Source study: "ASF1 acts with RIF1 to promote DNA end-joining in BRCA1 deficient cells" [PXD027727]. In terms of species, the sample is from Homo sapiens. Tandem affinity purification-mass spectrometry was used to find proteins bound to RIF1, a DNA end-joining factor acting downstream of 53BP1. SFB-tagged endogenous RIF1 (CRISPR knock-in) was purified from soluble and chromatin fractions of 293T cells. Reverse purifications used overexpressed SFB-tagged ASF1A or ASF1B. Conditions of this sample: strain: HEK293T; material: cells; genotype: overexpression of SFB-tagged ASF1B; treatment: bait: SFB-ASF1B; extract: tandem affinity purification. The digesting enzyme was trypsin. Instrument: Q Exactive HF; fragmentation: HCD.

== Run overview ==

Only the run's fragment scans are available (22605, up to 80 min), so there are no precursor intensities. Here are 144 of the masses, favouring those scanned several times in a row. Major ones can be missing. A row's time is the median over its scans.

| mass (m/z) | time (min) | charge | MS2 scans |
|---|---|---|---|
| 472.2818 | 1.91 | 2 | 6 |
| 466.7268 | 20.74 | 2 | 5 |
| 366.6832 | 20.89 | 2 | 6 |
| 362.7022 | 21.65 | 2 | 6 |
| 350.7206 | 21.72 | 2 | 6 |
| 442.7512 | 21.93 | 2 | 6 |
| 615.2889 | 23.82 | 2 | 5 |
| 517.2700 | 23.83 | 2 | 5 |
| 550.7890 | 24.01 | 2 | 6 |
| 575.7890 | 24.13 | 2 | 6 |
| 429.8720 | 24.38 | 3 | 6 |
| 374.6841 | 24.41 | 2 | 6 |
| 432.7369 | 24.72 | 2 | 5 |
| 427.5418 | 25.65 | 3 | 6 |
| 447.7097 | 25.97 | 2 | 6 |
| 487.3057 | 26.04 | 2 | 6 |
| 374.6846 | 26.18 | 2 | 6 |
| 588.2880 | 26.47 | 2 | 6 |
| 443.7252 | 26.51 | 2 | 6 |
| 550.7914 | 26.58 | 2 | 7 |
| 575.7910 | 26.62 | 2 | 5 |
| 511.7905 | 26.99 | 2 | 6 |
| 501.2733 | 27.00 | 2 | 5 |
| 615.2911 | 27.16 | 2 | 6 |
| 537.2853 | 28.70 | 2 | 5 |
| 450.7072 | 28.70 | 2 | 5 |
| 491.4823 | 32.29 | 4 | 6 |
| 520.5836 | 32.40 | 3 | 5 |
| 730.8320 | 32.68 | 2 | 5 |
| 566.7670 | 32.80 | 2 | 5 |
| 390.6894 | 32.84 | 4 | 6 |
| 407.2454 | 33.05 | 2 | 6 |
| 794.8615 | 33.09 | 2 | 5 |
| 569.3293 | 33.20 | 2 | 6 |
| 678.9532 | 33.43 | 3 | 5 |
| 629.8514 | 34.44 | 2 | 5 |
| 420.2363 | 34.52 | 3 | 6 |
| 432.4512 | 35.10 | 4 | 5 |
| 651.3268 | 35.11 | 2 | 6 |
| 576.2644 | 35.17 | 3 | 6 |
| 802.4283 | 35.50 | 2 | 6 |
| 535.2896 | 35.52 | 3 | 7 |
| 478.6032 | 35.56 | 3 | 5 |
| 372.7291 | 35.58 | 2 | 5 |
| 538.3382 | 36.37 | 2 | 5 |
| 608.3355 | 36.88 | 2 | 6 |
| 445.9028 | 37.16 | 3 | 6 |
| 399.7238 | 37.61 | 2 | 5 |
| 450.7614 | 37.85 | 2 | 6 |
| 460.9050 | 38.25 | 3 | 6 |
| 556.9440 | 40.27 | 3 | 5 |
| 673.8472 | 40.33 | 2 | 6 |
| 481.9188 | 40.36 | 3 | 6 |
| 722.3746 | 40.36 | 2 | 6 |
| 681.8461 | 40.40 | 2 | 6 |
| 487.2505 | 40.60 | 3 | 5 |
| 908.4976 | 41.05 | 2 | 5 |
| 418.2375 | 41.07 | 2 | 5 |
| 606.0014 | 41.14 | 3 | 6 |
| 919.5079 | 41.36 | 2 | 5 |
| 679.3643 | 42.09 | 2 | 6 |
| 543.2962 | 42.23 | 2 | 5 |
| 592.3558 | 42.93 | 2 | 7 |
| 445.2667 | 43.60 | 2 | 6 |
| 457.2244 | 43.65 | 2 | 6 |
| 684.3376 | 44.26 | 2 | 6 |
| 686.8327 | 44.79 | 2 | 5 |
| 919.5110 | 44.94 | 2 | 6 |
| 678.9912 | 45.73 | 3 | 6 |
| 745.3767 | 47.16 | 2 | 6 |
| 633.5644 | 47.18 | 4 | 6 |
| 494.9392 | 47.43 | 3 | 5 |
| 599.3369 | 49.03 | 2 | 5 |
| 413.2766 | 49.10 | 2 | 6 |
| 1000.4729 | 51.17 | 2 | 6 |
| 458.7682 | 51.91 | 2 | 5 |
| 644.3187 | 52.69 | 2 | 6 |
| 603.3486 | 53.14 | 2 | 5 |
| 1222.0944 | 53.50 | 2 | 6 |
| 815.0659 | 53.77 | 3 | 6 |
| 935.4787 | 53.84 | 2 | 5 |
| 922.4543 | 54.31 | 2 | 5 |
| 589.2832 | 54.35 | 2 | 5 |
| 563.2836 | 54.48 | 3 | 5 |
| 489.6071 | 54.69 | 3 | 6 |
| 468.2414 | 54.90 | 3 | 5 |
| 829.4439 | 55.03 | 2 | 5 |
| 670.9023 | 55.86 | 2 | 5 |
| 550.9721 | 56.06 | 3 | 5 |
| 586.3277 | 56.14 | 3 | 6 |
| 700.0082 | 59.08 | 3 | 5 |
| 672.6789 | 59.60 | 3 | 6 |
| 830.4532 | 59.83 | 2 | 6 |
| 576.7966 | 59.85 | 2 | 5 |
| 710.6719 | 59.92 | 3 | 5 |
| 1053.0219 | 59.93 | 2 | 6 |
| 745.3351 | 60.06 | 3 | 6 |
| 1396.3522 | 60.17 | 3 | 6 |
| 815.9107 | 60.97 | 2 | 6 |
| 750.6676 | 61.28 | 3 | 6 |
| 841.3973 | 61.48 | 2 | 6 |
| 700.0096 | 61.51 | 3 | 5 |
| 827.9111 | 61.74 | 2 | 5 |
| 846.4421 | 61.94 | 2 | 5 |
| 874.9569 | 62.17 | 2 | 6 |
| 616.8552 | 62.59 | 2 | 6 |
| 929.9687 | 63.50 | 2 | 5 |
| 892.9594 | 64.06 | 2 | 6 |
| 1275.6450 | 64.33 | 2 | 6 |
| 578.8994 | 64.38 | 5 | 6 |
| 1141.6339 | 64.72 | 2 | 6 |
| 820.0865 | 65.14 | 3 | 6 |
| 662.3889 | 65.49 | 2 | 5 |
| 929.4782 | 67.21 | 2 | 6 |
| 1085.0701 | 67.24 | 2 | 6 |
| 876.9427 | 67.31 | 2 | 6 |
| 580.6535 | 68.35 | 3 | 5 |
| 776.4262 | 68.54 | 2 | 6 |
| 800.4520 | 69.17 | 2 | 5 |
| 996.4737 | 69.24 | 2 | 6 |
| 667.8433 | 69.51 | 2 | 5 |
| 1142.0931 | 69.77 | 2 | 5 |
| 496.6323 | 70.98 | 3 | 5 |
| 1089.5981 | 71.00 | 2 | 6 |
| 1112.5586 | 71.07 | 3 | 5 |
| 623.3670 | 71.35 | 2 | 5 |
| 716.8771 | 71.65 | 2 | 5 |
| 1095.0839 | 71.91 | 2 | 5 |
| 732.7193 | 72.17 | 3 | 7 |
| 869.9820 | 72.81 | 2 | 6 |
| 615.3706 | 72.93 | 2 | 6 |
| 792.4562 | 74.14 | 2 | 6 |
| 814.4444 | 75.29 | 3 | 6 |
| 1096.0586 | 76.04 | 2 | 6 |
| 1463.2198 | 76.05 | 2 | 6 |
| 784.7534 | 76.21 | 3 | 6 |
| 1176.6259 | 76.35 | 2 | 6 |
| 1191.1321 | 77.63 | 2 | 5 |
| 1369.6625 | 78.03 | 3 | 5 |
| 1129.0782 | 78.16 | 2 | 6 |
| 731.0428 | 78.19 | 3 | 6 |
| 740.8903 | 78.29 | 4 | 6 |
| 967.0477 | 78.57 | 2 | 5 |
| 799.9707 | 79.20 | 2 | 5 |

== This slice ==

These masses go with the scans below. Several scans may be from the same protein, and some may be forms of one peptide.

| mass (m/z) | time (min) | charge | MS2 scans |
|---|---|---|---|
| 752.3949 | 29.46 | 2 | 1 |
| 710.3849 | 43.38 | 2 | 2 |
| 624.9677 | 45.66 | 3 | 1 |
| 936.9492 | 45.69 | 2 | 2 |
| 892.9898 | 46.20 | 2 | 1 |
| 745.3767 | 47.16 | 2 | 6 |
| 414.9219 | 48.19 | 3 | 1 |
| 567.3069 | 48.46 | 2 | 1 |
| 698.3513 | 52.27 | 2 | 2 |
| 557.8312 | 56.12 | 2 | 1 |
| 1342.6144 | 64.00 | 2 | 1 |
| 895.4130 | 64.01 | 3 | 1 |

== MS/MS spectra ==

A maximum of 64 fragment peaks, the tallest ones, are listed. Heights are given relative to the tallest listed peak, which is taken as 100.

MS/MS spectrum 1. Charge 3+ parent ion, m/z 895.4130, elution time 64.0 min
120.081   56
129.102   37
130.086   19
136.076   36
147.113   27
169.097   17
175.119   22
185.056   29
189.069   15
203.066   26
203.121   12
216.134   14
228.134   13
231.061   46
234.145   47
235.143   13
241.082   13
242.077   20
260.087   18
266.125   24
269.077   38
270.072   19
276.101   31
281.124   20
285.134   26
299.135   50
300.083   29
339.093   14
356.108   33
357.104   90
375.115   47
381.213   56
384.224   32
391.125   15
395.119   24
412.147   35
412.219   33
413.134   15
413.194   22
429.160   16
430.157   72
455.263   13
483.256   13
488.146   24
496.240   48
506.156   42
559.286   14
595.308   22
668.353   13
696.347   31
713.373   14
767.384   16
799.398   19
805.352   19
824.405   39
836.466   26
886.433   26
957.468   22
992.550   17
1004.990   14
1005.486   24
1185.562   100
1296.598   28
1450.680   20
Ion assignments:
147.113  y(1)
234.145  y(2)
381.213  y(3)
496.240  y(4)
595.308  y(5)
799.398  y(7)
886.433  y(8)
957.468  y(9)
1185.562  y(11)
1450.680  y(13)
1004.990  y(18) 2+
231.061  b(2)
375.115  b(4)
506.156  b(5)
129.102  y(1)-H2O
130.086  y(1)-NH3
216.134  y(2)-H2O
1296.598  y(12)-NH3
300.083  b(3)-H2O
357.104  b(4)-H2O
488.146  b(5)-H2O
203.066  a(2)
169.097  int(AP)
189.069  int(GM)
228.134  int(NI)
242.077  int(DSG-H2O)
260.087  int(DSG)
266.125  int(HQ)
276.101  int(SGM)
281.124  int(PSN-H2O)
285.134  int(FH)
299.135  int(PSN)
391.125  int(DSGM)
412.219  int(PSNI)
413.194  int(FHQ)
559.286  int(PSNIF)
696.347  int(PSNIFH)
120.081  immonium F
1005.486  y(18) 2+ 13C
Candidate peptides:
* DDSGMVAPSNIFHQPMASGFVDFSK: 0.99
Source protein: Ankyrin repeat and KH domain-containing protein 1 (ANKHD1, Q8IWZ3)

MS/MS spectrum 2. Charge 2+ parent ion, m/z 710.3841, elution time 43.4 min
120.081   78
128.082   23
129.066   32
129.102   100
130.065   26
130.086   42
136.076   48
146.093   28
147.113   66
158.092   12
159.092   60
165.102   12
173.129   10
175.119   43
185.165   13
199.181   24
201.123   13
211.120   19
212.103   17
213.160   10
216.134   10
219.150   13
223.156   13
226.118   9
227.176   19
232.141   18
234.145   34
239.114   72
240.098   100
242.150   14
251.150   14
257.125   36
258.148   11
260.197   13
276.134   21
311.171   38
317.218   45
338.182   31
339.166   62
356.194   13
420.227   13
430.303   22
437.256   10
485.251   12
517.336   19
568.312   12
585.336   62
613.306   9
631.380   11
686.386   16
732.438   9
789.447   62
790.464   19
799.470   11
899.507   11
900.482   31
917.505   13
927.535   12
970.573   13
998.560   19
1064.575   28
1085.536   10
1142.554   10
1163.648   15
Ion assignments:
147.113  y(1)
260.197  y(2)
317.218  y(3)
430.303  y(4)
517.336  y(5)
631.380  y(6)
789.447  y(8)
917.505  y(9)
1064.575  y(10)
1163.648  y(11)
257.125  b(2)
356.194  b(3)
129.102  y(1)-H2O
130.086  y(1)-NH3
900.482  y(9)-NH3
239.114  b(2)-H2O
240.098  b(2)-NH3
338.182  b(3)-H2O
339.166  b(3)-NH3
485.251  b(4)-H2O
613.306  b(5)-H2O
1085.536  b(10)-H2O
1142.554  b(11)-H2O
173.129  int(SL-CO)
201.123  int(SL)
276.134  int(FQ)
120.081  immonium F
Candidate peptides:
* QQVFQGTNSLGLK: 0.99
Source protein: Nuclear receptor coactivator 3 (NCOA3, Q9Y6Q9)

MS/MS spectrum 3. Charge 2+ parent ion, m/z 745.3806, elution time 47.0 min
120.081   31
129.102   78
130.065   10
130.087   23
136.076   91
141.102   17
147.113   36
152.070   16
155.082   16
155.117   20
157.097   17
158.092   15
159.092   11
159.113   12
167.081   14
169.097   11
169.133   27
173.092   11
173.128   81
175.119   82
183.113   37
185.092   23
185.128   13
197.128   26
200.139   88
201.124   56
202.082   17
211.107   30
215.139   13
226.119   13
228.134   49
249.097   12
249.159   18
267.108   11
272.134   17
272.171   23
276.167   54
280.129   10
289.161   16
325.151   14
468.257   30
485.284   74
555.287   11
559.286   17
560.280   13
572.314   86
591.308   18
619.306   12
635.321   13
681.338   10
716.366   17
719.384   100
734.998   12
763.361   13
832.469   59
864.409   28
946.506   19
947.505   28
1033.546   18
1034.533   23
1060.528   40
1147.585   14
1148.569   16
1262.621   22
Ion assignments:
175.119  y(1)
289.161  y(2)
485.284  y(4)
572.314  y(5)
719.384  y(6)
832.469  y(7)
946.506  y(8)
1033.546  y(9)
1148.569  y(10)
1262.621  y(11)
228.134  b(2)
158.092  y(1)-NH3
272.134  y(2)-NH3
468.257  y(4)-NH3
555.287  y(5)-NH3
211.107  b(2)-NH3
325.151  b(3)-NH3
200.139  a(2)
157.097  int(SP-CO)
167.081  int(SP-H2O)
169.133  int(PV-CO)
185.092  int(SP)
197.128  int(PV)
202.082  int(SN)
120.081  immonium F
Candidate peptides:
* NLNN[+0.9840]SNLFSPVNR: 0.60
* NLN[+0.9840]NSNLFSPVNR: 0.15
* NLNNSNLFSPVNR via the M+1 peak: 0.10
* NLNNSN[+0.9840]LFSPVNR: 0.10
Source protein: Nuclear pore complex protein Nup98-Nup96 (NUP98, P52948)

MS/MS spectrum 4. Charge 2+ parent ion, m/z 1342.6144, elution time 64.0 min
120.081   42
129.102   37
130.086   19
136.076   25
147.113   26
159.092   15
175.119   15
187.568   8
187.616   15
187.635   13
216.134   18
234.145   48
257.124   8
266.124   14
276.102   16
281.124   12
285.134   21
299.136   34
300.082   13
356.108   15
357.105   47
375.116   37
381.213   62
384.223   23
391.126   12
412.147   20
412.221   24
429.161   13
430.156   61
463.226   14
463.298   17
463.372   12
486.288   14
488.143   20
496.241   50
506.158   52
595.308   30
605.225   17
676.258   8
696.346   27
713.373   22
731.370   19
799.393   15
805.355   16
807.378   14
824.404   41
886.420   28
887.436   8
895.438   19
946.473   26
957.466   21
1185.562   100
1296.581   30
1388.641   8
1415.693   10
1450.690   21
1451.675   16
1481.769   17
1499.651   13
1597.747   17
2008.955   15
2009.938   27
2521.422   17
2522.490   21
The same neutral mass as scan 1, at another charge and at about the same time. The peaks in common include scan 1's y(3), y(4), y(5), y(7), y(8), y(9), y(11) and y(13).
Ion assignments:
147.113  y(1)
234.145  y(2)
381.213  y(3)
496.241  y(4)
595.308  y(5)
799.393  y(7)
886.420  y(8)
957.466  y(9)
1185.562  y(11)
1450.690  y(13)
1597.747  y(14)
2008.955  y(18)
375.116  b(4)
506.158  b(5)
605.225  b(6)
676.258  b(7)
1499.651  b(14)
129.102  y(1)-H2O
130.086  y(1)-NH3
216.134  y(2)-H2O
1296.581  y(12)-NH3
300.082  b(3)-H2O
357.105  b(4)-H2O
488.143  b(5)-H2O
266.124  int(HQ)
276.102  int(SGM)
281.124  int(PSN-H2O)
285.134  int(FH)
299.136  int(PSN)
391.126  int(DSGM)
412.221  int(PSNI)
696.346  int(PSNIFH)
120.081  immonium F
Candidate peptides:
* DDSGMVAPSNIFHQPMASGFVDFSK: 0.99
Source protein: Ankyrin repeat and KH domain-containing protein 1 (ANKHD1, Q8IWZ3)

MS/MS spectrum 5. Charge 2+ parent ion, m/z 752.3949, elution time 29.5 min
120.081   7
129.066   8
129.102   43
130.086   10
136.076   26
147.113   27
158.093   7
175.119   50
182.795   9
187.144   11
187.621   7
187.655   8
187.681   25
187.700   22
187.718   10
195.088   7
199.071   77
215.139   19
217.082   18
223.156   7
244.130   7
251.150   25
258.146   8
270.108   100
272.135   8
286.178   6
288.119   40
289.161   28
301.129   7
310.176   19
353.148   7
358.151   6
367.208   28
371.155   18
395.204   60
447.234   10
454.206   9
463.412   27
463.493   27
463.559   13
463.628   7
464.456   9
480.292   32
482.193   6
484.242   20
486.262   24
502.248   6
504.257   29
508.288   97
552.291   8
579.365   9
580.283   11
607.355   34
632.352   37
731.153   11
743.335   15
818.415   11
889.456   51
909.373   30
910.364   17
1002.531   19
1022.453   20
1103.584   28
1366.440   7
Ion assignments:
147.113  y(1)
310.176  y(2)
447.234  y(3)
504.257  y(4)
632.352  y(5)
818.415  y(7)
889.456  y(8)
1002.531  y(9)
1103.584  y(10)
552.291  y(10) 2+
217.082  b(2)
288.119  b(3)
502.248  b(5)
129.102  y(1)-H2O
130.086  y(1)-NH3
199.071  b(2)-H2O
270.108  b(3)-H2O
484.242  b(5)-H2O
286.178  int(TAL)
358.151  int(GHY)
136.076  immonium Y
Candidate peptides:
* DTALTIAADKGHYK: 0.99
Source protein: Ankyrin repeat and KH domain-containing protein 1 (ANKHD1, Q8IWZ3) (or a close relative)

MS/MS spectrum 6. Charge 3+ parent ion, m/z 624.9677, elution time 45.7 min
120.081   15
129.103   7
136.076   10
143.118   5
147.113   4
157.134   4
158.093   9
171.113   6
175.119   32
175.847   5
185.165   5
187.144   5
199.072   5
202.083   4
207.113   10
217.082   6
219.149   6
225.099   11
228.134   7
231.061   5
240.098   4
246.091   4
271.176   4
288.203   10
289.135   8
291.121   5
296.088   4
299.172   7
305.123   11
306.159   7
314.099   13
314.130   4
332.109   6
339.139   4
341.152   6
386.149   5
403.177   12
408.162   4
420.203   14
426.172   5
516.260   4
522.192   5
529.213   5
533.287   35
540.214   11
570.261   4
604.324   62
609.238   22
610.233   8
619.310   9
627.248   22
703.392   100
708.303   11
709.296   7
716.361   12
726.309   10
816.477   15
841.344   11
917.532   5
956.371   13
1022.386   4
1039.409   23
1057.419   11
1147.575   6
Ion assignments:
175.119  y(1)
306.159  y(2)
420.203  y(3)
533.287  y(4)
604.324  y(5)
703.392  y(6)
816.477  y(7)
917.532  y(8)
1147.575  y(10)
225.099  b(2)
339.139  b(3)
426.172  b(4)
540.214  b(5)
627.248  b(6)
314.130  b(6) 2+
841.344  b(8)
956.371  b(9)
1057.419  b(10)
529.213  b(10) 2+
158.093  y(1)-NH3
289.135  y(2)-NH3
403.177  y(3)-NH3
516.260  y(4)-NH3
408.162  b(4)-H2O
609.238  b(6)-H2O
305.123  b(6)-H2O 2+
708.303  b(7)-H2O
709.296  b(7)-NH3
1039.409  b(10)-H2O
143.118  int(VA-CO)
171.113  int(VA)
199.072  int(DT-H2O)
202.083  int(SN)
217.082  int(DT)
228.134  int(LN)
231.061  int(DD)
246.091  int(NM)
299.172  int(ALN)
314.099  int(DDT-H2O)
332.109  int(DDT)
Candidate peptides:
* HSNSNSVDDTIVALNMR: 0.99
Source protein: Nuclear pore complex protein Nup98-Nup96 (NUP98, P52948)

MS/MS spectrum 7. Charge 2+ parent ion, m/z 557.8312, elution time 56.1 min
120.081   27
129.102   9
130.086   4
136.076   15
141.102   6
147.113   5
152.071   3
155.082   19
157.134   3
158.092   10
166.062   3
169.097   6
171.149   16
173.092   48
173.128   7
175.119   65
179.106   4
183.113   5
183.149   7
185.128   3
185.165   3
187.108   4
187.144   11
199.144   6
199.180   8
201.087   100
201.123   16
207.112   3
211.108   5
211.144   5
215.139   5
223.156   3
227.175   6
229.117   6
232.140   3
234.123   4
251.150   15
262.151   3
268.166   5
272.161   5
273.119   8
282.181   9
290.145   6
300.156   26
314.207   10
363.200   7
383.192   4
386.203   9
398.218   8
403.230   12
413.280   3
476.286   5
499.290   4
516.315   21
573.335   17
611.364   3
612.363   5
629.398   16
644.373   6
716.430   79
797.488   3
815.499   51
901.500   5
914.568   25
Ion assignments:
175.119  y(1)
290.145  y(2)
403.230  y(3)
516.315  y(4)
629.398  y(5)
716.430  y(6)
815.499  y(7)
914.568  y(8)
201.087  b(2)
300.156  b(3)
158.092  y(1)-NH3
273.119  y(2)-NH3
386.203  y(3)-NH3
499.290  y(4)-NH3
797.488  y(7)-H2O
173.092  a(2)
272.161  a(3)
169.097  int(VS-H2O)
171.149  int(VV-CO)
173.128  int(SL-CO)
183.113  int(SL-H2O)
187.108  int(VS)
199.144  int(VV)
199.180  int(LL-CO)
201.123  int(SL)
211.108  int(EV-H2O)
227.175  int(LL)
229.117  int(EV)
314.207  int(SLL)
Candidate peptides:
* AEVVSLLLDR: 0.99
Source protein: Ankyrin repeat and KH domain-containing protein 1 (ANKHD1, Q8IWZ3)

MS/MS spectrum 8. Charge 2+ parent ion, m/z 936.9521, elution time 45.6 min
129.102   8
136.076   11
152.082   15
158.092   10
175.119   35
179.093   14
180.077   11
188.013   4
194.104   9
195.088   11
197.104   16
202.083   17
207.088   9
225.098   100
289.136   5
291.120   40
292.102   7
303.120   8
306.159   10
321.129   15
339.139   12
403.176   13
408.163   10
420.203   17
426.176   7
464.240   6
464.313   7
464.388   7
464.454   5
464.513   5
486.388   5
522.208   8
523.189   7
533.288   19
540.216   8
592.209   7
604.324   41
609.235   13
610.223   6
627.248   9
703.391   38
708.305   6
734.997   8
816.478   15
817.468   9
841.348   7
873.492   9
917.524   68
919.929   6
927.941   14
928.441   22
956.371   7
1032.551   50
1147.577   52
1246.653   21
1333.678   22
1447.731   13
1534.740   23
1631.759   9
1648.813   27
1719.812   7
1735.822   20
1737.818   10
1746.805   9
The same neutral mass as scan 6, at another charge and at about the same time. Shared peaks include scan 6's y(2), y(3), y(4), y(5), y(6), y(7), y(8) and y(10).
Ion assignments:
175.119  y(1)
306.159  y(2)
420.203  y(3)
533.288  y(4)
604.324  y(5)
703.391  y(6)
816.478  y(7)
917.524  y(8)
1032.551  y(9)
1147.577  y(10)
1246.653  y(11)
1333.678  y(12)
1447.731  y(13)
1534.740  y(14)
1648.813  y(15)
1735.822  y(16)
225.098  b(2)
339.139  b(3)
426.176  b(4)
540.216  b(5)
627.248  b(6)
841.348  b(8)
956.371  b(9)
158.092  y(1)-NH3
289.136  y(2)-NH3
403.176  y(3)-NH3
1631.759  y(15)-NH3
207.088  b(2)-H2O
321.129  b(3)-H2O
408.163  b(4)-H2O
522.208  b(5)-H2O
523.189  b(5)-NH3
609.235  b(6)-H2O
610.223  b(6)-NH3
708.305  b(7)-H2O
197.104  a(2)
927.941  precursor-H2O 2+
928.441  precursor-NH3 2+
202.083  int(SN)
Candidate peptides:
* HSNSNSVDDTIVALNMR: 0.99
Source protein: Nuclear pore complex protein Nup98-Nup96 (NUP98, P52948)

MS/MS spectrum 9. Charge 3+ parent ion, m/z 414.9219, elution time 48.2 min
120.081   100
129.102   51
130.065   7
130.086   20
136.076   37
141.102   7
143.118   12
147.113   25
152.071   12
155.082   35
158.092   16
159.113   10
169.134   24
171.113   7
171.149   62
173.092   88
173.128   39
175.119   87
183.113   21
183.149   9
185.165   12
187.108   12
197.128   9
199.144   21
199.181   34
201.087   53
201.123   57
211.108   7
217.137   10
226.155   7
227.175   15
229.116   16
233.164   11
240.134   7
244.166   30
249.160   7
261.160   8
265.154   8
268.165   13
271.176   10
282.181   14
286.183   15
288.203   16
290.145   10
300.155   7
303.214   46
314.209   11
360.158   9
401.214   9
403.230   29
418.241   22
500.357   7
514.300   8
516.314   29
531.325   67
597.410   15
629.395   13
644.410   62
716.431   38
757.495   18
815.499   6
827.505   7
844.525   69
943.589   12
Compared with scan 7, this peptide measures about 128.10 Da heavier. Recurring here: scan 7's b(2) and b(3). Shifted by that mass: scan 7's y(1) to 303.214 (y(2) here), y(2) to 418.241 (y(3) here), y(3) to 531.325 (y(4) here), y(4) to 644.410 (y(5) here), y(5) to 757.495 (y(6) here).
Ion assignments:
147.113  y(1)
303.214  y(2)
418.241  y(3)
531.325  y(4)
644.410  y(5)
757.495  y(6)
844.525  y(7)
943.589  y(8)
201.087  b(2)
300.155  b(3)
129.102  y(1)-H2O
130.086  y(1)-NH3
401.214  y(3)-NH3
514.300  y(4)-NH3
827.505  y(7)-NH3
173.092  a(2)
314.209  int(SLL)
Candidate peptides:
* AEVVSLLLDRK: 0.99
Source protein: Ankyrin repeat and KH domain-containing protein 1 (ANKHD1, Q8IWZ3)

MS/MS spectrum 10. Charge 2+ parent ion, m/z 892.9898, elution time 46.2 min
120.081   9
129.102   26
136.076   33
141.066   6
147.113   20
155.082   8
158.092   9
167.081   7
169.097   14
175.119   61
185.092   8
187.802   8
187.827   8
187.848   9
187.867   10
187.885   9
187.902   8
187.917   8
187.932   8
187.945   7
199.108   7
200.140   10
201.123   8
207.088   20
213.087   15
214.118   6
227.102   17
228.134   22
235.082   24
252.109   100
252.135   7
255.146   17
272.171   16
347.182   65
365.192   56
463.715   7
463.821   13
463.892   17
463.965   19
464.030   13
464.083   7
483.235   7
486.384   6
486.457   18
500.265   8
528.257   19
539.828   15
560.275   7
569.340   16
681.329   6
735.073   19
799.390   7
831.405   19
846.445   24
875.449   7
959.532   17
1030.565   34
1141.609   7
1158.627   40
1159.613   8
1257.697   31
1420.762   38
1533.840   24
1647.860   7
Ion assignments:
175.119  y(1)
272.171  y(2)
569.340  y(5)
846.445  y(7)
959.532  y(8)
1030.565  y(9)
1158.627  y(10)
1257.697  y(11)
1420.762  y(12)
1533.840  y(13)
252.109  b(2)
365.192  b(3)
528.257  b(4)
158.092  y(1)-NH3
255.146  y(2)-NH3
1141.609  y(10)-NH3
235.082  b(2)-NH3
347.182  b(3)-H2O
500.265  a(4)
199.108  int(PT)
200.140  int(NI-CO)
201.123  int(TV)
228.134  int(NI)
136.076  immonium Y
Candidate peptides:
* HNIYVQAINYPTVPR: 0.90
Source protein: 5-aminolevulinate synthase, non-specific, mitochondrial (ALAS1, P13196)

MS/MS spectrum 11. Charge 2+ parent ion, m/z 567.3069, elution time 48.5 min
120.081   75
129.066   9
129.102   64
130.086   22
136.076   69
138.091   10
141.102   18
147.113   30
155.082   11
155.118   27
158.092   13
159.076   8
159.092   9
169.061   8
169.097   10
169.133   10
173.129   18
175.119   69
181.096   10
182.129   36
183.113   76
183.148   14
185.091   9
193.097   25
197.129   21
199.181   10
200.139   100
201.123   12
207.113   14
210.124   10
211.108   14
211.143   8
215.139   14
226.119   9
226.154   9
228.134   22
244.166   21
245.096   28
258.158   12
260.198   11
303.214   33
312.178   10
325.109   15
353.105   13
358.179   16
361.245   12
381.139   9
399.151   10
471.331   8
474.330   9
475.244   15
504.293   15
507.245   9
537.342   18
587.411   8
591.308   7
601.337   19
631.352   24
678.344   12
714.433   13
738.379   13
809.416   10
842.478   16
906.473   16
Ion assignments:
147.113  y(1)
244.166  y(2)
601.337  y(5)
906.473  y(8)
228.134  b(2)
129.102  y(1)-H2O
130.086  y(1)-NH3
226.154  y(2)-H2O
537.342  y(5)-CH4SO
842.478  y(8)-CH4SO
210.124  b(2)-H2O
211.108  b(2)-NH3
200.139  a(2)
358.179  int(PM[+15.9949]L)
120.081  immonium F
Candidate peptides:
* NISAFPM[+15.9949]LPK: 0.99
Source protein: Nuclear receptor coactivator 3 (NCOA3, Q9Y6Q9)

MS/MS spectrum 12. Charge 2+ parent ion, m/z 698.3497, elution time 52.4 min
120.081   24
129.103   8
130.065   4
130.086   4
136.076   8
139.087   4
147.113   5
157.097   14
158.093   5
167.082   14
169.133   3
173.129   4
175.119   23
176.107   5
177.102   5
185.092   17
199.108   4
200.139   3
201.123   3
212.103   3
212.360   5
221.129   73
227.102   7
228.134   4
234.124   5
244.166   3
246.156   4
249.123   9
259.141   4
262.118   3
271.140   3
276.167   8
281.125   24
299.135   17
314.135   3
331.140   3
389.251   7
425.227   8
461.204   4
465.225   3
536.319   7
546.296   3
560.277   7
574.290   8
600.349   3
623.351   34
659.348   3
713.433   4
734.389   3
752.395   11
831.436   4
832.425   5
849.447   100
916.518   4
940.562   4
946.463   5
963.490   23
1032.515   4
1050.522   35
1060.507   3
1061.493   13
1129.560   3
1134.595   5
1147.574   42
Ion assignments:
175.119  y(1)
276.167  y(2)
389.251  y(3)
536.319  y(4)
623.351  y(5)
752.395  y(6)
849.447  y(7)
425.227  y(7) 2+
963.490  y(8)
1050.522  y(9)
1147.574  y(10)
574.290  y(10) 2+
249.123  b(2)
158.093  y(1)-NH3
259.141  y(2)-NH3
734.389  y(6)-H2O
831.436  y(7)-H2O
832.425  y(7)-NH3
946.463  y(8)-NH3
1032.515  y(9)-H2O
1129.560  y(10)-H2O
221.129  a(2)
157.097  int(PS-CO)
167.082  int(PS-H2O)
185.092  int(PS)
199.108  int(PE-CO)
212.103  int(NP)
227.102  int(PE)
281.125  int(PSN-H2O)
299.135  int(PSN)
314.135  int(PES)
461.204  int(PESF)
120.081  immonium F
Candidate peptides:
* TFPSNPESFITR: 0.99
Source protein: Nuclear receptor coactivator 3 (NCOA3, Q9Y6Q9)

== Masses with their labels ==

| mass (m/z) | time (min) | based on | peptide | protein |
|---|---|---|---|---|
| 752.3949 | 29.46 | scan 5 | DTALTIAADKGHYK | ANKHD1 (or a close relative) |
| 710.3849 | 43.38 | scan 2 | QQVFQGTNSLGLK | NCOA3 |
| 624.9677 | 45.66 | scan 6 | HSNSNSVDDTIVALNMR | NUP98 |
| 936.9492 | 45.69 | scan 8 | HSNSNSVDDTIVALNMR | NUP98 |
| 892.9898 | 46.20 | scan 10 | HNIYVQAINYPTVPR | ALAS1 |
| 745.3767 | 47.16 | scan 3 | NLNN[+0.9840]SNLFSPVNR (modification uncertain) | NUP98 |
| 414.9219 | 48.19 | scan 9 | AEVVSLLLDRK | ANKHD1 |
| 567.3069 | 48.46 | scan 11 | NISAFPM[+15.9949]LPK | NCOA3 |
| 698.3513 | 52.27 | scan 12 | TFPSNPESFITR | NCOA3 |
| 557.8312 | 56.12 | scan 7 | AEVVSLLLDR | ANKHD1 |
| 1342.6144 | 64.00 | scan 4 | DDSGMVAPSNIFHQPMASGFVDFSK | ANKHD1 |
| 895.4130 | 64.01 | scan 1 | DDSGMVAPSNIFHQPMASGFVDFSK | ANKHD1 |

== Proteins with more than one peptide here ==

- Scans 1, 4, 5, 7 and 9: 4 peptides of Ankyrin repeat and KH domain-containing protein 1 (ANKHD1, Q8IWZ3). These scans cover residues 1237-1247, 1293-1306 and 2444-2468 of its 2542 residues. 1 of the peptides could also come from a close relative.
- Scans 2, 11 and 12: 3 peptides of Nuclear receptor coactivator 3 (NCOA3, Q9Y6Q9). These scans cover residues 259-270, 828-840 and 872-881 of its 1424 residues.
- Scans 3, 6 and 8: 2 peptides of Nuclear pore complex protein Nup98-Nup96 (NUP98, P52948). These scans cover residues 604-616 and 678-694 of its 1817 residues.